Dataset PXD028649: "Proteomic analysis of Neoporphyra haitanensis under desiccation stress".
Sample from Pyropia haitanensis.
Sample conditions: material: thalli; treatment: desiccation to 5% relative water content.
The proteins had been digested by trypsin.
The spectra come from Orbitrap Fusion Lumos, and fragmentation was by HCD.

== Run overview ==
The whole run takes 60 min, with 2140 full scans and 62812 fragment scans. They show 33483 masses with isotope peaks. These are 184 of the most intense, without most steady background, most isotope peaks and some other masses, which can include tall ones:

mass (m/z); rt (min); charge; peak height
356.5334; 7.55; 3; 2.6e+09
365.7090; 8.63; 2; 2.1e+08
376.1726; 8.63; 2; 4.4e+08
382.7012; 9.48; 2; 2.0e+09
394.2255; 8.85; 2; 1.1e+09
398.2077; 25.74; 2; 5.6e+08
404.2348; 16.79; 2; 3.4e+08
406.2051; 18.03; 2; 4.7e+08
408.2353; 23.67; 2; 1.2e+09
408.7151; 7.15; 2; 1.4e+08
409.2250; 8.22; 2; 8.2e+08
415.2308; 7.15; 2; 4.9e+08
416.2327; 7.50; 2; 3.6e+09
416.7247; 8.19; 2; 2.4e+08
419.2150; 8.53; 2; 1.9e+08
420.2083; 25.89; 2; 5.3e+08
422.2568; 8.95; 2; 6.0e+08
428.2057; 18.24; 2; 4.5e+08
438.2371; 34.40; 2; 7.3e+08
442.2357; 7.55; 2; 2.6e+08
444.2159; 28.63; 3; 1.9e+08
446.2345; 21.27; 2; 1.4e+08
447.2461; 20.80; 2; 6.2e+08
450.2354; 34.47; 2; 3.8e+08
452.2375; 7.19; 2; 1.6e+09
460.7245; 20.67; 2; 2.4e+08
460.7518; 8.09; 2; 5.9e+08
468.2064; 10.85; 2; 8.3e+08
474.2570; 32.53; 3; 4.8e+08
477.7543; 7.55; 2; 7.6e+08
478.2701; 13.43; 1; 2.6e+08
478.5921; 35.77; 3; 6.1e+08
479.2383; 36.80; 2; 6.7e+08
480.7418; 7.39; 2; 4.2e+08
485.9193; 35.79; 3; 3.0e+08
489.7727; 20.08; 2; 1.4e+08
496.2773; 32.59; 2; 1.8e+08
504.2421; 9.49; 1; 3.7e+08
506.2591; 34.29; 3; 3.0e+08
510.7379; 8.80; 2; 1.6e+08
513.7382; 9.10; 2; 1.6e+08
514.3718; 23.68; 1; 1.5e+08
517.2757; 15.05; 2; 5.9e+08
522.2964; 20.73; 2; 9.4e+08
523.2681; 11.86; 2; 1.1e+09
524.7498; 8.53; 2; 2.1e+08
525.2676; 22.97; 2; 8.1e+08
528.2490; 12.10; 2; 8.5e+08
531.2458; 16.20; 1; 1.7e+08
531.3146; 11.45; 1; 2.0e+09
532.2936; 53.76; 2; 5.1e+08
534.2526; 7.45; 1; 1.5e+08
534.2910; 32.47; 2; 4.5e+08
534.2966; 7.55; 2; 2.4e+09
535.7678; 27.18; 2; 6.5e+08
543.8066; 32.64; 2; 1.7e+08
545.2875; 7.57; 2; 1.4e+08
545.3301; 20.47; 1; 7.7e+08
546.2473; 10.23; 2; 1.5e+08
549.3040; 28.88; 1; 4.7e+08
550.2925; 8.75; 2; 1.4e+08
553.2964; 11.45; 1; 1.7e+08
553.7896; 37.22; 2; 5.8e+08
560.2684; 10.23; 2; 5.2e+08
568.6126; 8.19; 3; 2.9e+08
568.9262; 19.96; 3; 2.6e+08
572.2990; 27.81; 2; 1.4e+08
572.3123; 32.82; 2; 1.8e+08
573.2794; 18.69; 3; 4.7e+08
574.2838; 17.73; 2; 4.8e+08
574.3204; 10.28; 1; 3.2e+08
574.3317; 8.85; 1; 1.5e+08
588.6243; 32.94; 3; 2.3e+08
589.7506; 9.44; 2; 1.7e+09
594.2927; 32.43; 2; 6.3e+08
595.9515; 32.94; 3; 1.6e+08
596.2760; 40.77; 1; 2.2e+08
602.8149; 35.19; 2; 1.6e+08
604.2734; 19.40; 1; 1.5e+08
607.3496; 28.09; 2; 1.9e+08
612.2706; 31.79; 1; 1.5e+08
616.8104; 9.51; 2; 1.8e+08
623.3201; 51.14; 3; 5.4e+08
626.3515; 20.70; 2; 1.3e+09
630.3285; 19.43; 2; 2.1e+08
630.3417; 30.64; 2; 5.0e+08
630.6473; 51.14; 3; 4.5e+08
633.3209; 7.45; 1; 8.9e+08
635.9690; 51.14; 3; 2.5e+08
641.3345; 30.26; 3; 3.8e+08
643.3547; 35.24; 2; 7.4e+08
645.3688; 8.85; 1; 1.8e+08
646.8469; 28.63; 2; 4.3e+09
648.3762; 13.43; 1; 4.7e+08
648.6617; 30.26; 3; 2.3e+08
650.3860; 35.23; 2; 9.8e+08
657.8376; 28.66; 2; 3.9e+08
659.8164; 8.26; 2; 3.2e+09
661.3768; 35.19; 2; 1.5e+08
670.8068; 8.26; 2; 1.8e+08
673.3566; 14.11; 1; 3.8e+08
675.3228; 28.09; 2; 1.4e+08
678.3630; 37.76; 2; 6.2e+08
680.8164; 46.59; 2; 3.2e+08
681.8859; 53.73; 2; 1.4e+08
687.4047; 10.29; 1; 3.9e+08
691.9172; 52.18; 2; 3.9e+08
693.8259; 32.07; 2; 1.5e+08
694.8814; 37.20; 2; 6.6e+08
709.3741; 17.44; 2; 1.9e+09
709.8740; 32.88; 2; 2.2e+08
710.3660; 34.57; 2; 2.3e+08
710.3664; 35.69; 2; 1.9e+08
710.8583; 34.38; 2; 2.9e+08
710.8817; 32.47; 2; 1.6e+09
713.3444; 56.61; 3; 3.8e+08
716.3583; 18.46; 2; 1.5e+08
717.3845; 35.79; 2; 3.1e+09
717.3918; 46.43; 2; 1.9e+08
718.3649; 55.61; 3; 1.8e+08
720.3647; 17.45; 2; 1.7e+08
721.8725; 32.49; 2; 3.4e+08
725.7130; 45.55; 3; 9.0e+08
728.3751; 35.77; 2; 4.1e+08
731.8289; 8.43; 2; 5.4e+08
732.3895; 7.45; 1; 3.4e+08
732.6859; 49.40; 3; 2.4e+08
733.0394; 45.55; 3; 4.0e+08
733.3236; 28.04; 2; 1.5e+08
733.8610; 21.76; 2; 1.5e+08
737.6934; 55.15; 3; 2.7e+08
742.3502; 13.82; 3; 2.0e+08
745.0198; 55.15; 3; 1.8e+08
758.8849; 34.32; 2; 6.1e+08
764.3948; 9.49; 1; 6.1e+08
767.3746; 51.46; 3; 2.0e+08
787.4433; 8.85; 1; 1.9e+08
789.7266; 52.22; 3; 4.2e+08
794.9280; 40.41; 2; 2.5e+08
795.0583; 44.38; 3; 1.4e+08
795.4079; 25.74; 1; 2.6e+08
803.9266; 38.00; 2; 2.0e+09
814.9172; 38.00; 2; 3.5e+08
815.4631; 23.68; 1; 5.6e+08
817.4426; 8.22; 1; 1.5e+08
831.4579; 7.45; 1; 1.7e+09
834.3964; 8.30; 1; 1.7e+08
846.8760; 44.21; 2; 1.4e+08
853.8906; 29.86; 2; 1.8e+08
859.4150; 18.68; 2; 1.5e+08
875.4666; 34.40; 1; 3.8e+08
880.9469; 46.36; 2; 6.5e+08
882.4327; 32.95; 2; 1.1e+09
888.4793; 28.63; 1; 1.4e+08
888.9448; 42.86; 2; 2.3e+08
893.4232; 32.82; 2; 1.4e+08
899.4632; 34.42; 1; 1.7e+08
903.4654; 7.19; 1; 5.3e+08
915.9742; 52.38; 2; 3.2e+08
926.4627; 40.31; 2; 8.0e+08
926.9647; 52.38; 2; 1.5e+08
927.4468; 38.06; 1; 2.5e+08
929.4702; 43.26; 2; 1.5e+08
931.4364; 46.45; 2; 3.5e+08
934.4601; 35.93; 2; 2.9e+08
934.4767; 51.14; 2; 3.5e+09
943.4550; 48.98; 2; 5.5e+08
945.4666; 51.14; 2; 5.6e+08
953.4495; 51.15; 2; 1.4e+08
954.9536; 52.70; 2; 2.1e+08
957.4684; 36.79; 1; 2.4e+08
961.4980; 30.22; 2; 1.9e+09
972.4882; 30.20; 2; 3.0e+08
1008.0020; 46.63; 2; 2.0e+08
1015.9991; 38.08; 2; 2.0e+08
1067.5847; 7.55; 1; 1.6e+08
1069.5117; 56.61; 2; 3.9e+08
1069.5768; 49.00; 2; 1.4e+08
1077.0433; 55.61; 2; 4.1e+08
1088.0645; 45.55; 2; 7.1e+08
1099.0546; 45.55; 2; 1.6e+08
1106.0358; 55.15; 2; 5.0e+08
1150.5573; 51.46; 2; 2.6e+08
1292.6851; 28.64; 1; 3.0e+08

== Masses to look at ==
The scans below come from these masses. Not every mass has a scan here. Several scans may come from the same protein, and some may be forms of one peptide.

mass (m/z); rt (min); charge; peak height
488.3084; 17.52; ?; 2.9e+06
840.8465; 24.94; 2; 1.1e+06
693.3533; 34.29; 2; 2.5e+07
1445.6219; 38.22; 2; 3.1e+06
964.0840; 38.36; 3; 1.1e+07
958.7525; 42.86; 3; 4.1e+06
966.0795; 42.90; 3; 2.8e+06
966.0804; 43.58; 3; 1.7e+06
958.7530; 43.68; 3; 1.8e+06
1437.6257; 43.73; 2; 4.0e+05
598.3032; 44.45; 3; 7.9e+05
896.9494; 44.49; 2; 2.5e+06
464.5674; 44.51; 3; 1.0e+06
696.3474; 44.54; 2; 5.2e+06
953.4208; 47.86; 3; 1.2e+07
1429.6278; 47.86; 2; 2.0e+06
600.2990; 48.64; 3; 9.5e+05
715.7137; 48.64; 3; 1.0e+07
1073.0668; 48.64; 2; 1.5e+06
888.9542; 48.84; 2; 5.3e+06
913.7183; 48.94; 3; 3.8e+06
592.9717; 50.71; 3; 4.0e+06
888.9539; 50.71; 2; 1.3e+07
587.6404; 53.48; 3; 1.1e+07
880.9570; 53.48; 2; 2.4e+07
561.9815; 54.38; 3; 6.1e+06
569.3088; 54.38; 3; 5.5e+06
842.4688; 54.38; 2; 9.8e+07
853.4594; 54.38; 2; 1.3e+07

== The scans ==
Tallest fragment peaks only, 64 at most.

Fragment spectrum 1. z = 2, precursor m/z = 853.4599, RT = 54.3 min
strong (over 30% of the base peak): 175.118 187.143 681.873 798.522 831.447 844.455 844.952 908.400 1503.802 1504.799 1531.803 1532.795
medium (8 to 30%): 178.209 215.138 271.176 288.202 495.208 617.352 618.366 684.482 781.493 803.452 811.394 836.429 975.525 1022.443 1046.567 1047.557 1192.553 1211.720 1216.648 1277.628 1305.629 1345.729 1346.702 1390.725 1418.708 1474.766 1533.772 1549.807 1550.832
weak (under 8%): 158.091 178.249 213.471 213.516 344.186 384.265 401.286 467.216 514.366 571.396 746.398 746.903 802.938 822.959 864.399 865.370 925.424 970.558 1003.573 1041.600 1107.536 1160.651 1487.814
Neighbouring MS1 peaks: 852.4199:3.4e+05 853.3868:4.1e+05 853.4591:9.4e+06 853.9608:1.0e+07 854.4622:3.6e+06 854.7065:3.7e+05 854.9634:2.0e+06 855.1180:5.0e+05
Explained peaks: 175.118 is y1 +R | 288.202 is y2 +L | 401.286 is y3 +L | 514.366 is y4 +I | 571.396 is y5 +G | 684.482 is y6 +I | 798.522 is y7 +N | 970.558 is y9 +GD | 1041.600 is y10 +A | 1211.720 is y12 +GL | 681.873 is y13^2 +E[Cation:Na] | 746.398 is y14^2 +E | 802.938 is y15^2 +L | 215.138 is b2 +TL | 344.186 is b3 +E | 495.208 is b4 +E[Cation:Na] | 908.400 is b9 | 1022.443 is b10 +N | 1192.553 is b12 +IG | 1305.629 is b13 +I | 1418.708 is b14 +L | 1531.803 is b15 +L | 158.091 is y1-NH3 | 271.176 is y2-NH3 | 384.265 is y3-NH3 | 781.493 is y7-NH3 | 1345.729 is y13-NH3 | 1474.766 is y14-NH3 | 187.143 is a2 | 467.216 is a4 | 1390.725 is a14 | 1503.802 is a15 | 844.455 is parent-H2O^2 | 844.952 is parent-NH3^2 | 746.903 is y14^2+i | 1504.799 is a15+i | 1532.795 is b15+i
Putative IDs: {"TLEEGLAGDNIGILLR with a sodium ion in place of a proton (+21.982 Da) (unlocalised)": "probable, 90%"}

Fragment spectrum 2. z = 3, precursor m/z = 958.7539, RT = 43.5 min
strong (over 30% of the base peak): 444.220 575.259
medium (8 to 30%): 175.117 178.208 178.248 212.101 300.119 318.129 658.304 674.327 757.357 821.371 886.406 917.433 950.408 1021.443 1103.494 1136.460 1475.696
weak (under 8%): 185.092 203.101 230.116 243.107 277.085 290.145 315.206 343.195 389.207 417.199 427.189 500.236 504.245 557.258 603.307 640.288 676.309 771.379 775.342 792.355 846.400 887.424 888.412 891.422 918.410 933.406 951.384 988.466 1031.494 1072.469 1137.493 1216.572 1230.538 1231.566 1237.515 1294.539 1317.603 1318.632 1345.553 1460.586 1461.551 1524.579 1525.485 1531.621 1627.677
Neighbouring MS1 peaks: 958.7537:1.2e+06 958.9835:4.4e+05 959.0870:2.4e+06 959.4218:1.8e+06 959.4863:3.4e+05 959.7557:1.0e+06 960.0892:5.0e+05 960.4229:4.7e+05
Explained peaks: 175.117 is y1 +R | 290.145 is y2 +D | 444.220 is y4 +PG | 674.327 is y6 +VM | 821.371 is y7 +M[Oxidation] | 950.408 is y8 +E | 1021.443 is y9 +A | 1136.460 is y10 +D | 1237.515 is y11 +T | 1294.539 is y12 +G | 1524.579 is y14 +DD | 203.101 is b2 +TT | 318.129 is b3 +D | 417.199 is b4 +V | 575.259 is b6 +TG | 676.309 is b7 +T | 1031.494 is b10 +INQ | 427.189 is y4-NH3 | 1072.469 is y10-CH4SO | 1230.538 is y12-CH4SO | 1460.586 is y14-CH4SO | 1531.621 is y15-CH4SO | 185.092 is b2-H2O | 300.119 is b3-H2O | 500.236 is b5-H2O | 557.258 is b6-H2O | 658.304 is b7-H2O | 771.379 is b8-H2O | 886.406 is b9-NH3 | 243.107 is int. NQ | 277.085 is int. EM[Oxidation]
Putative IDs: {"TTDVTGTINQFTADDGTDAEM[Oxidation]VMPGDR": "confident, 99%"}

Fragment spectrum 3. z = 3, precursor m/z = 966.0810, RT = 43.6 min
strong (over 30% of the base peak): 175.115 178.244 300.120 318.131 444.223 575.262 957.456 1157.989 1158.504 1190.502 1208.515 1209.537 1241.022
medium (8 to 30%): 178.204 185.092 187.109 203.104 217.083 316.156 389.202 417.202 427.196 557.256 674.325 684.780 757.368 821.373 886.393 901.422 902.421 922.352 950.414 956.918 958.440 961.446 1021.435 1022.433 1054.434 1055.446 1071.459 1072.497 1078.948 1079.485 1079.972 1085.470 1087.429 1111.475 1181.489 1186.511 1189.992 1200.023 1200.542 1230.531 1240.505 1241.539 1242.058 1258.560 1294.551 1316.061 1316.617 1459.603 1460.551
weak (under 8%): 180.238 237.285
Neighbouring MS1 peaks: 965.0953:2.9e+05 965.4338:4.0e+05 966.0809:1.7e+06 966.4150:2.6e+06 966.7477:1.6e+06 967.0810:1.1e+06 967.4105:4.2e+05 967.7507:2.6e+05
Compared with scan 2, the neutral mass is about 21.98 Da heavier. Recurring here: that scan's b6, y1, y4, y6, y7, y8, y9 and y12.
Explained peaks: 175.115 is y1 +R | 444.223 is y4 +PGD | 674.325 is y6 +VM | 821.373 is y7 +M[Oxidation] | 950.414 is y8 +E | 1021.435 is y9 +A | 1294.551 is y12 +GTD | 1054.434 is y19^2 | 1189.992 is y22^2 +GTI | 1240.505 is y23^2 +T | 203.104 is b2 +TT | 318.131 is b3 +D | 417.202 is b4 +V | 575.262 is b6 +TG | 427.196 is y4-NH3 | 757.368 is y7-CH4SO | 957.456 is y9-CH4SO | 1181.489 is y22-NH3^2 | 185.092 is b2-H2O | 300.120 is b3-H2O | 557.256 is b6-H2O | 389.202 is a4 | 1022.433 is y9+i | 1190.502 is y22^2+i
Putative IDs: {"TTDVTGTINQFTADDGTDAEM[Oxidation]VMPGDR plus a sodium ion in place of a proton (+21.982 Da), site not determined": "probable, 90%"}

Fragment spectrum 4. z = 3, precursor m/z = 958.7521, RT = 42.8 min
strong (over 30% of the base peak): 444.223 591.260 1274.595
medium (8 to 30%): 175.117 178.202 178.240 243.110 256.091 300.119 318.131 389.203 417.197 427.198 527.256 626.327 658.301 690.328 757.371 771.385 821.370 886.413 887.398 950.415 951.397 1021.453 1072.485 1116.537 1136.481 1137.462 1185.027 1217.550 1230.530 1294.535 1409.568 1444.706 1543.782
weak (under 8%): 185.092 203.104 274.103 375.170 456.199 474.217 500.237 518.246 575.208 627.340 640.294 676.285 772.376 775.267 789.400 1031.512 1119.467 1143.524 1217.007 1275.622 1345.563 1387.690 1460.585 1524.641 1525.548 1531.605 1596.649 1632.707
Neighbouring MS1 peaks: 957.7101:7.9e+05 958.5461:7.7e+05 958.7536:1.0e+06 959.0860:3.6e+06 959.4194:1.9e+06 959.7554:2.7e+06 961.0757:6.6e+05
The same precursor as scan 2. A modification may sit on another residue here, which would move the fragments between the two sites. Shared peaks include that scan's b10, y1, y4, y7, y8, y9, y10 and y12.
Explained peaks: 175.117 is y1 +R | 444.223 is y4 +PGD | 591.260 is y5 +M[Oxidation] | 690.328 is y6 +V | 821.370 is y7 +M | 950.415 is y8 +E | 1021.453 is y9 +A | 1136.481 is y10 +D | 1294.535 is y12 +GT | 1409.568 is y13 +D | 203.104 is b2 +TT | 318.131 is b3 +D | 417.197 is b4 +V | 518.246 is b5 +T | 789.400 is b8 +GTI | 1031.512 is b10 +NQ | 427.198 is y4-NH3 | 527.256 is y5-CH4SO | 626.327 is y6-CH4SO | 757.371 is y7-CH4SO | 1072.485 is y10-CH4SO | 1119.467 is y10-NH3 | 185.092 is b2-H2O | 300.119 is b3-H2O | 500.237 is b5-H2O | 658.301 is b7-H2O | 771.385 is b8-H2O | 886.413 is b9-NH3 | 389.203 is a4 | 243.110 is int. NQ | 274.103 is int. DGT
Putative IDs: {"TTDVTGTINQFTADDGTDAEMVM[Oxidation]PGDR": "confident, 99%"}

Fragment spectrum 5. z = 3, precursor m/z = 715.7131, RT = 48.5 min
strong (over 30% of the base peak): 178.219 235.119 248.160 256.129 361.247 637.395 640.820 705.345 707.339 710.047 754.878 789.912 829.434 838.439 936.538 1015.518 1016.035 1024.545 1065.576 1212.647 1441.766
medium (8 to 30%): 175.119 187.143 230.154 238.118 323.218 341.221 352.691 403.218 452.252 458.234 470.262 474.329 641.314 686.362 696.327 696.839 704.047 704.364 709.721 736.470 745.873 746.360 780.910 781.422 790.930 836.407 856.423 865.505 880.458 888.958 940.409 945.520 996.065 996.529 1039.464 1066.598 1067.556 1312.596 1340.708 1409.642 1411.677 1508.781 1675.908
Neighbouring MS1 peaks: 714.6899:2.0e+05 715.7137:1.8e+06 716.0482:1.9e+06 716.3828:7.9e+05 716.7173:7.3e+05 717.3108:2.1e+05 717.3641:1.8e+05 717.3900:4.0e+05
Explained peaks: 248.160 is y2 +TK | 361.247 is y3 +L | 474.329 is y4 +I | 637.395 is y5 +Y | 736.470 is y6 +V | 865.505 is y7 +E | 936.538 is y8 +A | 1065.576 is y9 +E | 1212.647 is y10 +F | 1340.708 is y11 +Q | 1441.766 is y12 +T | 789.912 is y13^2 +H | 838.439 is y14^2 +P | 888.958 is y15^2 +T | 945.520 is y16^2 +I | 1024.545 is y18^2 +GT | 256.129 is b3 +PGT | 470.262 is b5 +IT | 704.364 is b7 +PH | 352.691 is b7^2 | 403.218 is b8^2 +T | 640.820 is b12^2 | 1409.642 is b13 +E | 705.345 is b13^2 | 754.878 is b14^2 +V | 836.407 is b15^2 +Y | 230.154 is y2-H2O | 780.910 is y13-H2O^2 | 829.434 is y14-H2O^2 | 880.458 is y15-NH3^2 | 1015.518 is y18-H2O^2 | 1016.035 is y18-NH3^2 | 238.118 is b3-H2O | 452.252 is b5-H2O | 686.362 is b7-H2O | 458.234 is b9-H2O^2 | 696.327 is b13-H2O^2 | 745.873 is b14-H2O^2 | 746.360 is b14-NH3^2 | 709.721 is parent-H2O^3 | 710.047 is parent-NH3^3 | 235.119 is int. PH
Putative IDs: {"PGTITPHTQFEAEVYILTK": "confident, 99%"}

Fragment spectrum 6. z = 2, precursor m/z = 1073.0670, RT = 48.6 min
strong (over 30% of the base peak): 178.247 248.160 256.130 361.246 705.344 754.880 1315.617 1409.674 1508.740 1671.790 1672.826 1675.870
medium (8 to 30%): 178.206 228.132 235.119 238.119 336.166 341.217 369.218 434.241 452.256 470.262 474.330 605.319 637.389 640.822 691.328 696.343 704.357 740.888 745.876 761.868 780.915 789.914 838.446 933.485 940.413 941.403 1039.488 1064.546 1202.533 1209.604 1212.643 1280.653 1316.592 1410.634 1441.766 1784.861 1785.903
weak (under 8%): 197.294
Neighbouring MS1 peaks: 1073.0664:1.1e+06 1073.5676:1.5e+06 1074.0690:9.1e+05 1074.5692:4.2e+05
Same neutral mass as scan 5, at another charge and at about the same time. Shared peaks include that scan's y2, y3, y4, y5, y10, y12, y13^2 and y14^2.
Explained peaks: 248.160 is y2 +TK | 361.246 is y3 +L | 474.330 is y4 +I | 637.389 is y5 +Y | 1212.643 is y10 | 1441.766 is y12 +TQ | 789.914 is y13^2 +H | 1675.870 is y14 +P | 838.446 is y14^2 | 256.130 is b3 +PGT | 369.218 is b4 +I | 470.262 is b5 +T | 933.485 is b9 | 1209.604 is b11 +FE | 640.822 is b12^2 +A | 1409.674 is b13 +E | 705.344 is b13^2 | 1508.740 is b14 +V | 754.880 is b14^2 | 1671.790 is b15 +Y | 1784.861 is b16 +I | 780.915 is y13-H2O^2 | 238.119 is b3-H2O | 452.256 is b5-H2O | 696.343 is b13-H2O^2 | 745.876 is b14-H2O^2 | 228.132 is a3 | 341.217 is a4 | 1064.546 is parent-NH3^2 | 235.119 is int. PH | 336.166 is int. TPH
Putative IDs: {"PGTITPHTQFEAEVYILTK": "confident, 99%"}

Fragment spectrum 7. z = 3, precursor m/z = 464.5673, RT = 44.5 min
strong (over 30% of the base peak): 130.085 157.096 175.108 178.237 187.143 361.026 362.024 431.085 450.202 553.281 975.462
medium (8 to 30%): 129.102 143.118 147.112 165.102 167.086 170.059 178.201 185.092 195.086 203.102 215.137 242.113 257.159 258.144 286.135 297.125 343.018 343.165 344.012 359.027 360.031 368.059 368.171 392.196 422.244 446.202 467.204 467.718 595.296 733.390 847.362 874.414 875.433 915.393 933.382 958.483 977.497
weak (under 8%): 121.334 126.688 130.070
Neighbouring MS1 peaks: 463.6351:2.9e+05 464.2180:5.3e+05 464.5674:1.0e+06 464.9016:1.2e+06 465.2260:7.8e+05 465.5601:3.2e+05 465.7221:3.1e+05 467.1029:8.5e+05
Explained peaks: 147.112 is y1 +K | 422.244 is y3 +FQ | 553.281 is y4 +M | 874.414 is y7 +GLE[Cation:Na] | 975.462 is y8 +T | 595.296 is y10^2 +TI | 203.102 is b2 +TT | 129.102 is y1-H2O | 130.085 is y1-NH3 | 258.144 is y2-NH3 | 185.092 is b2-H2O | 286.135 is b3-H2O | 175.108 is a2
Putative IDs: {"TTTITGLEMFQK with a sodium ion in place of a proton (+21.982 Da) (unlocalised)": "probable, 90%"}

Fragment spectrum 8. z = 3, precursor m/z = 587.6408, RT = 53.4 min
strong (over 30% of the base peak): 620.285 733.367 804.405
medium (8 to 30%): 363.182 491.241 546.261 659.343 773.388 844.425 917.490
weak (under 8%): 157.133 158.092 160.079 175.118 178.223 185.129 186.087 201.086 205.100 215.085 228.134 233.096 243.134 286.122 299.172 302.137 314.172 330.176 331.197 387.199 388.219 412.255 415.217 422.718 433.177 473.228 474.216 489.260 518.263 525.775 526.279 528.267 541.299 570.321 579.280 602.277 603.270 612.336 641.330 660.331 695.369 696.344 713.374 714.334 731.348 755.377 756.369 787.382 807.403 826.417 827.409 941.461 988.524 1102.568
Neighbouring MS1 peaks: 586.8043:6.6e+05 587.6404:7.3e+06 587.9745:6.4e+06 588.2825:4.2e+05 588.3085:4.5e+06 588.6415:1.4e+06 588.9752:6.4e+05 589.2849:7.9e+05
Explained peaks: 175.118 is y1 +R | 363.182 is y3 +GM | 491.241 is y4 +Q | 620.285 is y5 +E | 733.367 is y6 +I | 804.405 is y7 +A | 917.490 is y8 +I | 988.524 is y9 +A | 1102.568 is y10 +N | 233.096 is b2 +MT | 433.177 is b4 +AE | 546.261 is b5 +L | 659.343 is b6 +I | 773.388 is b7 +N | 844.425 is b8 +A | 158.092 is y1-NH3 | 473.228 is y4-H2O | 474.216 is y4-NH3 | 602.277 is y5-H2O | 787.382 is y7-NH3 | 215.085 is b2-H2O | 286.122 is b3-H2O | 641.330 is b6-H2O | 755.377 is b7-H2O | 756.369 is b7-NH3 | 826.417 is b8-H2O | 205.100 is a2 | 518.263 is a5 | 157.133 is int. AI-CO | 185.129 is int. AI | 186.087 is int. NA | 201.086 is int. AE | 228.134 is int. IN | 243.134 is int. EL | 299.172 is int. INA | 302.137 is int. TAE | 314.172 is int. AEL | 412.255 is int. LINA | 415.217 is int. TAEL
Putative IDs: {"MTAELINAIAIEQGMR": "confident, 99%"}

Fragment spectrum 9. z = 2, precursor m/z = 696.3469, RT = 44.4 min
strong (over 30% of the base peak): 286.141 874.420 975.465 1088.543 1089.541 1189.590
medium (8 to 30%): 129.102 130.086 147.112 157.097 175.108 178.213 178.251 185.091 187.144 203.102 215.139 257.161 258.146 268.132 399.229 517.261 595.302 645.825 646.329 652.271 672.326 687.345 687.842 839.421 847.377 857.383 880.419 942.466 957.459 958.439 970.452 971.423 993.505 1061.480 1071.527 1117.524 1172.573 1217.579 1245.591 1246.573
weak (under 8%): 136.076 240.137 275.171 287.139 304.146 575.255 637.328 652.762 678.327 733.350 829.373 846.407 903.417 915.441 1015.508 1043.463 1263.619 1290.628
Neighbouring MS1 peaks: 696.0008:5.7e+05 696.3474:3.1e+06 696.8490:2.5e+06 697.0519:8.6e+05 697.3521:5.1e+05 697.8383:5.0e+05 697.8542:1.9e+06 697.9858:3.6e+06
The same neutral mass as scan 7, in a different charge state and at about the same time. Shared peaks include scan 7's b2, y1, y7, y8 and y10^2.
Explained peaks: 147.112 is y1 +K | 275.171 is y2 +Q | 874.420 is y7 | 975.465 is y8 +T | 1088.543 is y9 +I | 1189.590 is y10 +T | 595.302 is y10^2 | 1290.628 is y11 +T | 645.825 is y11^2 | 203.102 is b2 +TT | 304.146 is b3 +T | 839.421 is b8 | 970.452 is b9 +M | 1117.524 is b10 +F | 1245.591 is b11 +Q | 129.102 is y1-H2O | 130.086 is y1-NH3 | 257.161 is y2-H2O | 258.146 is y2-NH3 | 857.383 is y7-NH3 | 957.459 is y8-H2O | 958.439 is y8-NH3 | 1071.527 is y9-NH3 | 1172.573 is y10-NH3 | 185.091 is b2-H2O | 286.141 is b3-H2O | 399.229 is b4-H2O | 175.108 is a2 | 1217.579 is a11 | 687.345 is parent-H2O^2 | 687.842 is parent-NH3^2 | 187.144 is int. TI-CO | 215.139 is int. TI | 646.329 is y11^2+i | 1089.541 is y9+i
Putative IDs: {"TTTITGLEMFQK, carrying a sodium ion in place of a proton (+21.982 Da) at an undetermined site": "probable, 90%"}

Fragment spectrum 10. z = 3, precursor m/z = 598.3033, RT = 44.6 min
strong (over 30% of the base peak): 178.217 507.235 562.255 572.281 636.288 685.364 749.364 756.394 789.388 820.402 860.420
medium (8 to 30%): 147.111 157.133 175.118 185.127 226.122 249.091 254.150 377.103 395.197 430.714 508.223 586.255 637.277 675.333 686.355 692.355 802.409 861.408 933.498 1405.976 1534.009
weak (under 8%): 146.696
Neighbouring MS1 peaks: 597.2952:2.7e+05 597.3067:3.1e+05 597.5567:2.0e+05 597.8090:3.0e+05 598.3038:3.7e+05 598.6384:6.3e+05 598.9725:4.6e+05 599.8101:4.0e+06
Explained peaks: 175.118 is y1 +R | 507.235 is y4 +QGM[Oxidation] | 636.288 is y5 +E | 749.364 is y6 +I | 820.402 is y7 +A | 933.498 is y8 +I | 249.091 is b2 +M[Oxidation]T | 562.255 is b5 +AEL | 675.333 is b6 +I | 789.388 is b7 +N | 860.420 is b8 +A | 572.281 is y5-CH4SO | 685.364 is y6-CH4SO
Putative IDs: {"M[Oxidation]TAELINAIAIEQGM[Oxidation]R": "confident, 99%"}

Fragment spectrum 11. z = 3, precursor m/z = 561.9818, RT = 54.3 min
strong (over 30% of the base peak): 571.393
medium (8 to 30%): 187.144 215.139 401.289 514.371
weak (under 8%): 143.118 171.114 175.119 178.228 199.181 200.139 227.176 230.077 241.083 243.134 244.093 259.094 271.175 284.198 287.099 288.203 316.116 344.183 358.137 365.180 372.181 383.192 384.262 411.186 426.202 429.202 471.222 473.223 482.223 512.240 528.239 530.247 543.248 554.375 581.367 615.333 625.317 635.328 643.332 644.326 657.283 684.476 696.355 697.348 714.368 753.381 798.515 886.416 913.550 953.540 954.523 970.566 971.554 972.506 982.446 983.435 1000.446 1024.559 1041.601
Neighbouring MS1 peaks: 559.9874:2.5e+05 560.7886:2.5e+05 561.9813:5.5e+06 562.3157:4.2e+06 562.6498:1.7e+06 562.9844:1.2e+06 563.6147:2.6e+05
Compared with scan 1, this peptide measures about 21.98 Da lighter. Shared peaks include that scan's y2, y3, y4, y5, y6, y7, y9 and y10. Moved by the same mass: scan 1's b4 to 473.223, b9 to 886.416, b10 to 1000.446.
Explained peaks: 175.119 is y1 +R | 288.203 is y2 +L | 401.289 is y3 +L | 514.371 is y4 +I | 571.393 is y5 +G | 684.476 is y6 +I | 798.515 is y7 +N | 913.550 is y8 +D | 970.566 is y9 +G | 1041.601 is y10 +A | 215.139 is b2 +TL | 344.183 is b3 +E | 473.223 is b4 +E | 530.247 is b5 +G | 643.332 is b6 +L | 714.368 is b7 +A | 886.416 is b9 +GD | 1000.446 is b10 +N | 271.175 is y2-NH3 | 384.262 is y3-NH3 | 554.375 is y5-NH3 | 953.540 is y9-NH3 | 512.240 is b5-H2O | 625.317 is b6-H2O | 696.355 is b7-H2O | 753.381 is b8-H2O | 982.446 is b10-H2O | 983.435 is b10-NH3 | 187.144 is a2 | 615.333 is a6 | 143.118 is int. GL-CO | 171.114 is int. GL | 199.181 is int. IL-CO | 227.176 is int. IL | 230.077 is int. DN | 241.083 is int. EE-H2O | 243.134 is int. LE | 244.093 is int. AGD | 259.094 is int. EE | 284.198 is int. IGI | 287.099 is int. GDN | 316.116 is int. EEG | 358.137 is int. AGDN | 429.202 is int. LEEG
Putative IDs: {"TLEEGLAGDNIGILLR": "confident, 99%"}

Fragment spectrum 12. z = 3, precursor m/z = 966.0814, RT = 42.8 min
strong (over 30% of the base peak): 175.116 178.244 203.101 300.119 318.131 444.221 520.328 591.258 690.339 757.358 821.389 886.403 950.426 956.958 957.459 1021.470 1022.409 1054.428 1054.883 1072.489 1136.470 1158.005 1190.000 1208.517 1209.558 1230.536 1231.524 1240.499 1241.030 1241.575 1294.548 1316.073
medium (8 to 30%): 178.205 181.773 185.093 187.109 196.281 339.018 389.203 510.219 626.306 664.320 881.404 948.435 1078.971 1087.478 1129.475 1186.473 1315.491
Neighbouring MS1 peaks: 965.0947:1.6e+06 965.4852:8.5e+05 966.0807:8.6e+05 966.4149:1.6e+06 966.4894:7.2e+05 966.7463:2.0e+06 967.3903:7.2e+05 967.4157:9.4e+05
Explained peaks: 175.116 is y1 +R | 444.221 is y4 +PGD | 591.258 is y5 +M[Oxidation] | 1136.470 is y10 | 1294.548 is y12 +GT | 1054.428 is y19^2 | 1190.000 is y22^2 +GTI | 1240.499 is y23^2 +T | 203.101 is b2 +TT | 318.131 is b3 +D | 1158.005 is y22-CH4SO^2 | 1208.517 is y23-CH4SO^2 | 1231.524 is y23-H2O^2 | 185.093 is b2-H2O | 300.119 is b3-H2O | 886.403 is b9-NH3
Putative IDs: {"TTDVTGTINQFTADDGTDAEMVM[Oxidation]PGDR with a sodium ion in place of a proton (+21.982 Da); the site is not settled": "possible, 40%"}

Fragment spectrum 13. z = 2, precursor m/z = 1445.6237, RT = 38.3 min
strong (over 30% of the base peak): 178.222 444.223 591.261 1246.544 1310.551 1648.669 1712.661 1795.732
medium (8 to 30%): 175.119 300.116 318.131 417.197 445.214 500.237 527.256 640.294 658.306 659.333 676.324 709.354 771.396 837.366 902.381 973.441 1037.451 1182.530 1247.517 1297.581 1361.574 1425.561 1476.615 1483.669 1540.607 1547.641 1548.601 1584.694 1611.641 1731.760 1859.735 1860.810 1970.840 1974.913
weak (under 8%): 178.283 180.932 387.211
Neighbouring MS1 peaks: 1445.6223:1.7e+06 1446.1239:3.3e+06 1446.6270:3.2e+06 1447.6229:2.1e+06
Against scan 2, the neutral mass is about 15.99 Da heavier. The peaks in common include scan 2's b3, b4, b7, y1 and y4. Shifted by that mass: that scan's y7 to 837.366, y9 to 1037.451, y12 to 1310.551.
Explained peaks: 175.119 is y1 +R | 444.223 is y4 +PGD | 591.261 is y5 +M[Oxidation] | 837.366 is y7 +M[Oxidation]V | 1037.451 is y9 +AE | 1310.551 is y12 +GTD | 1425.561 is y13 +D | 1540.607 is y14 +D | 1611.641 is y15 +A | 1712.661 is y16 +T | 1859.735 is y17 +F | 318.131 is b3 +TTD | 417.197 is b4 +V | 676.324 is b7 +TGT | 973.441 is y9-CH4SO | 1246.544 is y12-CH4SO | 1361.574 is y13-CH4SO | 1547.641 is y15-CH4SO | 300.116 is b3-H2O | 500.237 is b5-H2O | 658.306 is b7-H2O | 771.396 is b8-H2O
Putative IDs: {"TTDVTGTINQFTADDGTDAEM[Oxidation]VM[Oxidation]PGDR": "confident, 99%"}

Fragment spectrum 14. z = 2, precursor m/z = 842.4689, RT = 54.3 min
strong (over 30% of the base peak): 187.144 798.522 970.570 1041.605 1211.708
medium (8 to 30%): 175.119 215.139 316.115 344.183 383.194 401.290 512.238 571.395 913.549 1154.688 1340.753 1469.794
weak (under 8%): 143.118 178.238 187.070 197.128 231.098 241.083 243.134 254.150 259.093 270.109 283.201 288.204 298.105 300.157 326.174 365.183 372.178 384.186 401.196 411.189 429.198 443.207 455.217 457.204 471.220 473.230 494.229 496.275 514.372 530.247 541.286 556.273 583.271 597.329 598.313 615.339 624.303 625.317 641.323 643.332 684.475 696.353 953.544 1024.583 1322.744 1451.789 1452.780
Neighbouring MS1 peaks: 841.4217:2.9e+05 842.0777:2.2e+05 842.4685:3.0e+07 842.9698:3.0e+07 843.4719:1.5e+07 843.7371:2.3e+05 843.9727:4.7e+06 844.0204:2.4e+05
The same neutral mass as scan 11, in a different charge state and at about the same time. The peaks in common include that scan's y3, y4, y5, y6, y7, y8, y9 and y10.
Explained peaks: 175.119 is y1 +R | 288.204 is y2 +L | 401.290 is y3 +L | 514.372 is y4 +I | 571.395 is y5 +G | 684.475 is y6 +I | 798.522 is y7 +N | 913.549 is y8 +D | 970.570 is y9 +G | 1041.605 is y10 +A | 1154.688 is y11 +L | 1211.708 is y12 +G | 1340.753 is y13 +E | 1469.794 is y14 +E | 215.139 is b2 +TL | 344.183 is b3 +E | 473.230 is b4 +E | 530.247 is b5 +G | 643.332 is b6 +L | 953.544 is y9-NH3 | 1024.583 is y10-NH3 | 1322.744 is y13-H2O | 1451.789 is y14-H2O | 1452.780 is y14-NH3 | 197.128 is b2-H2O | 326.174 is b3-H2O | 455.217 is b4-H2O | 512.238 is b5-H2O | 625.317 is b6-H2O | 696.353 is b7-H2O | 187.144 is a2 | 615.339 is a6 | 187.070 is int. EG | 231.098 is int. EE-CO | 241.083 is int. EE-H2O | 243.134 is int. LE | 259.093 is int. EE | 298.105 is int. EEG-H2O | 300.157 is int. EGL | 316.115 is int. EEG | 372.178 is int. LEE | 429.198 is int. LEEG
Putative IDs: {"TLEEGLAGDNIGILLR": "confident, 99%"}

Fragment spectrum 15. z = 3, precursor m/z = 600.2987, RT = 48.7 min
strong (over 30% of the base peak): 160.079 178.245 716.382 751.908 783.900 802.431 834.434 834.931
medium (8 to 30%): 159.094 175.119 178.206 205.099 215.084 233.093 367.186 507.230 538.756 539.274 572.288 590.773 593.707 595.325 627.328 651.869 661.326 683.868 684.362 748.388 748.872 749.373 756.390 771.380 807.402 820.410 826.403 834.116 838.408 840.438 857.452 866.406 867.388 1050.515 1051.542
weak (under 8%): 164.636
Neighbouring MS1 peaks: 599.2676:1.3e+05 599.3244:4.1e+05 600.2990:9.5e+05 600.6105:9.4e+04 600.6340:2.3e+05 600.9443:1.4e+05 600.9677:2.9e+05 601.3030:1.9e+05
Explained peaks: no assignments
Putative IDs: unknown

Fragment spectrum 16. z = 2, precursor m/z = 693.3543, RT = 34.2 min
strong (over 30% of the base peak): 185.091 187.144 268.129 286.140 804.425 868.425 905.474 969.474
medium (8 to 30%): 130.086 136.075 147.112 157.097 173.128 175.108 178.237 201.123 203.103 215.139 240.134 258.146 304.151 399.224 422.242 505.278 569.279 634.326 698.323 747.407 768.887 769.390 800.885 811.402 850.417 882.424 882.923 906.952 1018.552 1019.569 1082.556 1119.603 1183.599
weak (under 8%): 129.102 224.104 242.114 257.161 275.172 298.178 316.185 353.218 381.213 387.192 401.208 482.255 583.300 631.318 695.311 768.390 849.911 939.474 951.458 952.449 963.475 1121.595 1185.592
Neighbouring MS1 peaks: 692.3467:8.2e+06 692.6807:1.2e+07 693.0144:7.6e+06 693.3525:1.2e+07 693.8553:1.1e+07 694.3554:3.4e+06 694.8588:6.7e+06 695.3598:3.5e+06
Relative to scan 9, the neutral mass is about 5.99 Da lighter. The peaks in common include scan 9's b2, b3, y1 and y2. Shifted by that mass: that scan's y7 to 868.425, y8 to 969.474, y9 to 1082.556, y10 to 1183.599.
Explained peaks: 147.112 is y1 +K | 275.172 is y2 +Q | 422.242 is y3 +F | 569.279 is y4 +M[Oxidation] | 698.323 is y5 +E | 811.402 is y6 +L | 868.425 is y7 +G | 969.474 is y8 +T | 1082.556 is y9 +I | 1183.599 is y10 +T | 203.103 is b2 +TT | 304.151 is b3 +T | 129.102 is y1-H2O | 130.086 is y1-NH3 | 257.161 is y2-H2O | 258.146 is y2-NH3 | 505.278 is y4-CH4SO | 747.407 is y6-CH4SO | 804.425 is y7-CH4SO | 850.417 is y7-H2O | 905.474 is y8-CH4SO | 951.458 is y8-H2O | 952.449 is y8-NH3 | 1018.552 is y9-CH4SO | 1119.603 is y10-CH4SO | 583.300 is y10-H2O^2 | 185.091 is b2-H2O | 286.140 is b3-H2O | 399.224 is b4-H2O | 175.108 is a2 | 187.144 is int. TI-CO | 215.139 is int. TI | 298.178 is int. TTI-H2O | 316.185 is int. TTI
Putative IDs: {"TTTITGLEM[Oxidation]FQK": "confident, 99%"}

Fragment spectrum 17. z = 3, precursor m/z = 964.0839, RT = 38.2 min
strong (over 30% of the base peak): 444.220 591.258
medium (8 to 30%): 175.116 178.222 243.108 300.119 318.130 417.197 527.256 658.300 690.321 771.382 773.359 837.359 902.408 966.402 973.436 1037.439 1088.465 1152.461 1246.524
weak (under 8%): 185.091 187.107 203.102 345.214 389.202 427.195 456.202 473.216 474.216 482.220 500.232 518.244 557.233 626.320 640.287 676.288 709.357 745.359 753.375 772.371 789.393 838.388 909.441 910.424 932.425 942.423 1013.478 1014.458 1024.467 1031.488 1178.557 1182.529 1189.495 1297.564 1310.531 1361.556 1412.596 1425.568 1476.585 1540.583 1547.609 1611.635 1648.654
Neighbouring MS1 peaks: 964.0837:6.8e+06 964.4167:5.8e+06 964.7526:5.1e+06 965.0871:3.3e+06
Same neutral mass as scan 13, at another charge and at about the same time. The peaks in common include that scan's y4, y5, y7, y9, y12, y13, y14 and y15.
Explained peaks: 175.116 is y1 +R | 444.220 is y4 +PGD | 591.258 is y5 +M[Oxidation] | 690.321 is y6 +V | 837.359 is y7 +M[Oxidation] | 966.402 is y8 +E | 1037.439 is y9 +A | 1152.461 is y10 +D | 1310.531 is y12 +GT | 1425.568 is y13 +D | 1540.583 is y14 +D | 1611.635 is y15 +A | 203.102 is b2 +TT | 318.130 is b3 +D | 417.197 is b4 +V | 518.244 is b5 +T | 789.393 is b8 +GTI | 1031.488 is b10 +NQ | 1178.557 is b11 +F | 427.195 is y4-NH3 | 527.256 is y5-CH4SO | 626.320 is y6-CH4SO | 773.359 is y7-CH4SO | 973.436 is y9-CH4SO | 1088.465 is y10-CH4SO | 1361.556 is y13-CH4SO | 1476.585 is y14-CH4SO | 185.091 is b2-H2O | 300.119 is b3-H2O | 500.232 is b5-H2O | 658.300 is b7-H2O | 771.382 is b8-H2O | 1013.478 is b10-H2O | 1014.458 is b10-NH3 | 389.202 is a4 | 243.108 is int. NQ
Putative IDs: {"TTDVTGTINQFTADDGTDAEM[Oxidation]VM[Oxidation]PGDR": "confident, 99%"}

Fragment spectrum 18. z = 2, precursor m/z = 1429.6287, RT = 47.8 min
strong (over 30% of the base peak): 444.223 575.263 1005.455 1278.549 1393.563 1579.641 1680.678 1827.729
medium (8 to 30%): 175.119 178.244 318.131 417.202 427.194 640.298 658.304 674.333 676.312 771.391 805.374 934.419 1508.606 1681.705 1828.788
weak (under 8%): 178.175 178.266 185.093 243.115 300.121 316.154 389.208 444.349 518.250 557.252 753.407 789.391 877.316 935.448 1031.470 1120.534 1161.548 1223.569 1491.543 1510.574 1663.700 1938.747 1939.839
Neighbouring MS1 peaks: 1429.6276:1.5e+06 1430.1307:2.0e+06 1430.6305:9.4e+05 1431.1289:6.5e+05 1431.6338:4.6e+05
Relative to scan 4, the neutral mass is about 15.99 Da lighter. Shared peaks include that scan's b3, b4, b5, b8, y1 and y4. Moved by the same mass: that scan's y6 to 674.333, y7 to 805.374, y8 to 934.419, y9 to 1005.455, y12 to 1278.549.
Explained peaks: 175.119 is y1 +R | 444.223 is y4 +PGD | 674.333 is y6 +VM | 805.374 is y7 +M | 934.419 is y8 +E | 1005.455 is y9 +A | 1278.549 is y12 +GTD | 1393.563 is y13 +D | 1508.606 is y14 +D | 1579.641 is y15 +A | 1680.678 is y16 +T | 1827.729 is y17 +F | 318.131 is b3 +TTD | 417.202 is b4 +V | 518.250 is b5 +T | 575.263 is b6 +G | 676.312 is b7 +T | 789.391 is b8 +I | 427.194 is y4-NH3 | 1938.747 is y18-NH3 | 185.093 is b2-H2O | 300.121 is b3-H2O | 557.252 is b6-H2O | 658.304 is b7-H2O | 771.391 is b8-H2O | 1161.548 is b11-NH3 | 316.154 is int. TDV
Putative IDs: {"TTDVTGTINQFTADDGTDAEMVMPGDR": "confident, 99%"}

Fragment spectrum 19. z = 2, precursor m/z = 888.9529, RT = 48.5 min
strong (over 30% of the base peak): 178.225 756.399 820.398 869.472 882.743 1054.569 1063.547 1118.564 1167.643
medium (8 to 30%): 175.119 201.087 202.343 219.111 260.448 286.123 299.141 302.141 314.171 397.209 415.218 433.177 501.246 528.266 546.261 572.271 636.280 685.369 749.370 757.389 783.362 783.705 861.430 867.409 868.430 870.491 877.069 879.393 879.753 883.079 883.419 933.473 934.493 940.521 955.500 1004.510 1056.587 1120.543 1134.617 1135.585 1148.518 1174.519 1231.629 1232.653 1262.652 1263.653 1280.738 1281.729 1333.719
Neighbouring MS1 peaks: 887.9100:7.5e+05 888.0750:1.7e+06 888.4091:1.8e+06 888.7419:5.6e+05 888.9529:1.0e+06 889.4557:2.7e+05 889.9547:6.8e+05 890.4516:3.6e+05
Relative to scan 10, the neutral mass is about 16.00 Da lighter. Shared peaks include that scan's y1, y5, y6 and y7. Shifted by that mass: that scan's b5 to 546.261.
Explained peaks: 175.119 is y1 +R | 636.280 is y5 | 749.370 is y6 +I | 820.398 is y7 +A | 933.473 is y8 +I | 1004.510 is y9 +A | 1118.564 is y10 +N | 1231.629 is y11 +I | 433.177 is b4 | 546.261 is b5 +L | 756.399 is y7-CH4SO | 940.521 is y9-CH4SO | 1054.569 is y10-CH4SO | 1167.643 is y11-CH4SO | 1280.738 is y12-CH4SO | 286.123 is b3-H2O | 314.171 is int. AEL | 415.218 is int. TAEL
Putative IDs: {"MTAELINAIAIEQGM[Oxidation]R": "confident, 99%"}

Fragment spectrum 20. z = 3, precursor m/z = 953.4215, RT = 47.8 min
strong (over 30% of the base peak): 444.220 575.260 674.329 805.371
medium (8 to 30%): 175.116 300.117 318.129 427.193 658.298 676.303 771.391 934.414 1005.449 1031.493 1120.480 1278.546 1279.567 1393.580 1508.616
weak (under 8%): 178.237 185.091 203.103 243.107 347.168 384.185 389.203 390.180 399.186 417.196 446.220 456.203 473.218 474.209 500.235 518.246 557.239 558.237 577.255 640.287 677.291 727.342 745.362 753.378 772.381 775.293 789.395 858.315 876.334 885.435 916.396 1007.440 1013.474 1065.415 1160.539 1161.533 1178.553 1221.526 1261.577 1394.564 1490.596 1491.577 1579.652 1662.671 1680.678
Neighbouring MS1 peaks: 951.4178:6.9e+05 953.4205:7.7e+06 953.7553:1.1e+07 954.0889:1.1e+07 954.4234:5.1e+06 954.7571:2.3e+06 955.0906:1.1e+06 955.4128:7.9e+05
Same neutral mass as scan 18, at another charge and at about the same time. The peaks in common include that scan's y7, y8, y9, y12, y13, y14, y15 and y16.
Explained peaks: 175.116 is y1 +R | 347.168 is y3 +GD | 444.220 is y4 +P | 674.329 is y6 +VM | 805.371 is y7 +M | 934.414 is y8 +E | 1005.449 is y9 +A | 1120.480 is y10 +D | 1221.526 is y11 +T | 1278.546 is y12 +G | 1393.580 is y13 +D | 1508.616 is y14 +D | 1579.652 is y15 +A | 1680.678 is y16 +T | 203.103 is b2 +TT | 318.129 is b3 +D | 417.196 is b4 +V | 518.246 is b5 +T | 575.260 is b6 +G | 676.303 is b7 +T | 789.395 is b8 +I | 1031.493 is b10 +NQ | 1178.553 is b11 +F | 427.193 is y4-NH3 | 558.237 is y5-NH3 | 916.396 is y8-H2O | 1490.596 is y14-H2O | 1491.577 is y14-NH3 | 1662.671 is y16-H2O | 185.091 is b2-H2O | 300.117 is b3-H2O | 399.186 is b4-H2O | 500.235 is b5-H2O | 658.298 is b7-H2O | 771.391 is b8-H2O | 885.435 is b9-H2O | 1013.474 is b10-H2O | 1160.539 is b11-H2O | 1161.533 is b11-NH3 | 389.203 is a4 | 243.107 is int. NQ | 390.180 is int. NQF
Putative IDs: {"TTDVTGTINQFTADDGTDAEMVMPGDR": "confident, 99%"}

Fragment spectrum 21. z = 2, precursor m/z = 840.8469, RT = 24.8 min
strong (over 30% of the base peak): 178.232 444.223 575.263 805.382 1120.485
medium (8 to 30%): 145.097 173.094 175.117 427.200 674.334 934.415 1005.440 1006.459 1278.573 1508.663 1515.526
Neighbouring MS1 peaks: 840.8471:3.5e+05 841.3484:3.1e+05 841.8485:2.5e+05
Relative to scan 20, this peptide measures about 1177.56 Da lighter. Recurring here: that scan's y1, y4, y6, y7, y8, y9, y10 and y12.
Explained peaks: 175.117 is y1 +R | 444.223 is y4 +PGD | 575.263 is y5 +M | 674.334 is y6 +V | 805.382 is y7 +M | 934.415 is y8 +E | 1005.440 is y9 +A | 1120.485 is y10 +D | 1278.573 is y12 +GT | 173.094 is b2 +TA | 427.200 is y4-NH3 | 145.097 is a2
Putative IDs: {"TADDGTDAEMVMPGDR": "confident, 99%"}

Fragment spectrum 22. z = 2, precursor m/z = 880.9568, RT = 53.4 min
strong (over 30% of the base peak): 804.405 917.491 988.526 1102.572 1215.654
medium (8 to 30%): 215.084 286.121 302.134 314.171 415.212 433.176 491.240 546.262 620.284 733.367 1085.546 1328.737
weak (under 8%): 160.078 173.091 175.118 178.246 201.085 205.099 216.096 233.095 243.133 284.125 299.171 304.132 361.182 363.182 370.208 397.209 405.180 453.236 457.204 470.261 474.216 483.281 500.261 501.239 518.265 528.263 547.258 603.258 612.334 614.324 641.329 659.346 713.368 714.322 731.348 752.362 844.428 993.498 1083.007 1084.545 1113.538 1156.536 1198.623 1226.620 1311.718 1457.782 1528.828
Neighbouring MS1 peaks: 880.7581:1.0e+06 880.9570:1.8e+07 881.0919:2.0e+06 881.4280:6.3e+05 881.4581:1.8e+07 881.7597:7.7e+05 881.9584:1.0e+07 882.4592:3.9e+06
Same neutral mass as scan 8, at another charge and at about the same time. Shared peaks include that scan's y3, y4, y5, y6, y7, y8, y9 and y10.
Explained peaks: 175.118 is y1 +R | 363.182 is y3 +GM | 491.240 is y4 +Q | 620.284 is y5 +E | 733.367 is y6 +I | 804.405 is y7 +A | 917.491 is y8 +I | 988.526 is y9 +A | 1102.572 is y10 +N | 1215.654 is y11 +I | 1328.737 is y12 +L | 1457.782 is y13 +E | 1528.828 is y14 +A | 233.095 is b2 +MT | 304.132 is b3 +A | 433.176 is b4 +E | 546.262 is b5 +L | 659.346 is b6 +I | 844.428 is b8 +NA | 474.216 is y4-NH3 | 603.258 is y5-NH3 | 1085.546 is y10-NH3 | 1198.623 is y11-NH3 | 1311.718 is y12-NH3 | 215.084 is b2-H2O | 286.121 is b3-H2O | 641.329 is b6-H2O | 205.099 is a2 | 405.180 is a4 | 518.265 is a5 | 173.091 is int. TA | 201.085 is int. AE | 243.133 is int. EL | 284.125 is int. TAE-H2O | 299.171 is int. INA | 302.134 is int. TAE | 314.171 is int. AEL | 370.208 is int. NAIA | 470.261 is int. ELIN
Putative IDs: {"MTAELINAIAIEQGMR": "confident, 99%"}

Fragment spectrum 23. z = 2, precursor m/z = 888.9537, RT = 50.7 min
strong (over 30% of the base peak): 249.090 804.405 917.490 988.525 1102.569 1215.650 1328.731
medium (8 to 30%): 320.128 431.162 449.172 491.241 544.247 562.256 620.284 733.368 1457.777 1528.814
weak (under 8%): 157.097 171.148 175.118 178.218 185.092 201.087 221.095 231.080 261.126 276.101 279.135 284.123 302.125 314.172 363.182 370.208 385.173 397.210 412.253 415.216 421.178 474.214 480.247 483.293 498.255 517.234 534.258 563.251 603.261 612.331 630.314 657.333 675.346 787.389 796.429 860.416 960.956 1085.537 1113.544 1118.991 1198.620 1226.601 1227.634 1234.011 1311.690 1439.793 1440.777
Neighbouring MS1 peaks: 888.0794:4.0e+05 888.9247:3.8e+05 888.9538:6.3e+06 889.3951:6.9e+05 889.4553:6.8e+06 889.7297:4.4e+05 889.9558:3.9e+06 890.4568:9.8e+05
Against scan 10, this peptide measures about 16.00 Da lighter. The peaks in common include scan 10's b2, b5, b6, b8 and y1. Moved by the same mass: that scan's y4 to 491.241, y5 to 620.284, y6 to 733.368, y7 to 804.405, y8 to 917.490.
Explained peaks: 175.118 is y1 +R | 363.182 is y3 +GM | 491.241 is y4 +Q | 620.284 is y5 +E | 733.368 is y6 +I | 804.405 is y7 +A | 917.490 is y8 +I | 988.525 is y9 +A | 1102.569 is y10 +N | 1215.650 is y11 +I | 1328.731 is y12 +L | 1457.777 is y13 +E | 1528.814 is y14 +A | 249.090 is b2 +M[Oxidation]T | 320.128 is b3 +A | 449.172 is b4 +E | 562.256 is b5 +L | 675.346 is b6 +I | 860.416 is b8 +NA | 474.214 is y4-NH3 | 603.261 is y5-NH3 | 787.389 is y7-NH3 | 1085.537 is y10-NH3 | 1198.620 is y11-NH3 | 185.092 is b2-CH4SO | 231.080 is b2-H2O | 385.173 is b4-CH4SO | 431.162 is b4-H2O | 498.255 is b5-CH4SO | 544.247 is b5-H2O | 657.333 is b6-H2O | 221.095 is a2 | 421.178 is a4 | 534.258 is a5 | 201.087 is int. AE | 314.172 is int. AEL | 370.208 is int. NAIA | 412.253 is int. LINA | 415.216 is int. TAEL
Putative IDs: {"M[Oxidation]TAELINAIAIEQGMR": "confident, 99%"}

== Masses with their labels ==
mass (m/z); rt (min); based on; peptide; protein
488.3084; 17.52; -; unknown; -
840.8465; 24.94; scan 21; TADDGTDAEMVMPGDR; tufA
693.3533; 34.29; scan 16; TTTITGLEM[Oxidation]FQK; tufA
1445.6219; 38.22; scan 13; TTDVTGTINQFTADDGTDAEM[Oxidation]VM[Oxidation]PGDR; tufA
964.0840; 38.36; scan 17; TTDVTGTINQFTADDGTDAEM[Oxidation]VM[Oxidation]PGDR; tufA
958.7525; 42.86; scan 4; TTDVTGTINQFTADDGTDAEMVM[Oxidation]PGDR; tufA
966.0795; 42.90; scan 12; TTDVTGTINQFTADDGTDAEMVM[Oxidation]PGDR and a sodium ion in place of a proton (+21.982 Da), position not fixed by the fragments (only a guess); tufA, if the peptide is right
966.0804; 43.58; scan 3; TTDVTGTINQFTADDGTDAEM[Oxidation]VMPGDR, carrying a sodium ion in place of a proton (+21.982 Da) at an undetermined site; tufA
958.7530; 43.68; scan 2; TTDVTGTINQFTADDGTDAEM[Oxidation]VMPGDR; tufA
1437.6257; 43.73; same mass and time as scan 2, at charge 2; TTDVTGTINQFTADDGTDAEM[Oxidation]VMPGDR; tufA
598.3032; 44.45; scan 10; M[Oxidation]TAELINAIAIEQGM[Oxidation]R; tufA
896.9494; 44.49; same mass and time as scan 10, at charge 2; M[Oxidation]TAELINAIAIEQGM[Oxidation]R; tufA
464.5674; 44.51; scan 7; TTTITGLEMFQK + a sodium ion in place of a proton (+21.982 Da) (site open); tufA
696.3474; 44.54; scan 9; TTTITGLEMFQK with a sodium ion in place of a proton (+21.982 Da) (unlocalised); tufA
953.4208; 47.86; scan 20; TTDVTGTINQFTADDGTDAEMVMPGDR; tufA
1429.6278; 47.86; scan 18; TTDVTGTINQFTADDGTDAEMVMPGDR; tufA
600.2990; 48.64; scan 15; unknown; -
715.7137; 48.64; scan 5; PGTITPHTQFEAEVYILTK; tufA
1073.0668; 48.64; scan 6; PGTITPHTQFEAEVYILTK; tufA
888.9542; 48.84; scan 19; MTAELINAIAIEQGM[Oxidation]R; tufA
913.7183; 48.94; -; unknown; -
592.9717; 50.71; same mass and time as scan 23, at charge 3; M[Oxidation]TAELINAIAIEQGMR; tufA
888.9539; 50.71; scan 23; M[Oxidation]TAELINAIAIEQGMR; tufA
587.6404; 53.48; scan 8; MTAELINAIAIEQGMR; tufA
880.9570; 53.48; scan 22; MTAELINAIAIEQGMR; tufA
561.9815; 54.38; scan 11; TLEEGLAGDNIGILLR; tufA
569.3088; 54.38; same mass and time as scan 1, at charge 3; TLEEGLAGDNIGILLR, carrying a sodium ion in place of a proton (+21.982 Da) at an undetermined site; tufA
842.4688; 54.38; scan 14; TLEEGLAGDNIGILLR; tufA
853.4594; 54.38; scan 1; TLEEGLAGDNIGILLR + a sodium ion in place of a proton (+21.982 Da) (site open); tufA

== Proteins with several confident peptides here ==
- Scans 1, 2, 3, 4, 5, 6, 7, 8, 9, 10, 11, 13, 14, 16, 17, 18, 19, 20, 21, 22 and 23: 6 peptides of Elongation factor Tu, chloroplastic (tufA, Q1XDK1, Pyropia yezoensis). These scans cover residues 263-290, 306-324, 345-371 and 374-389 of its 409 residues. Scan 12 may belong here too.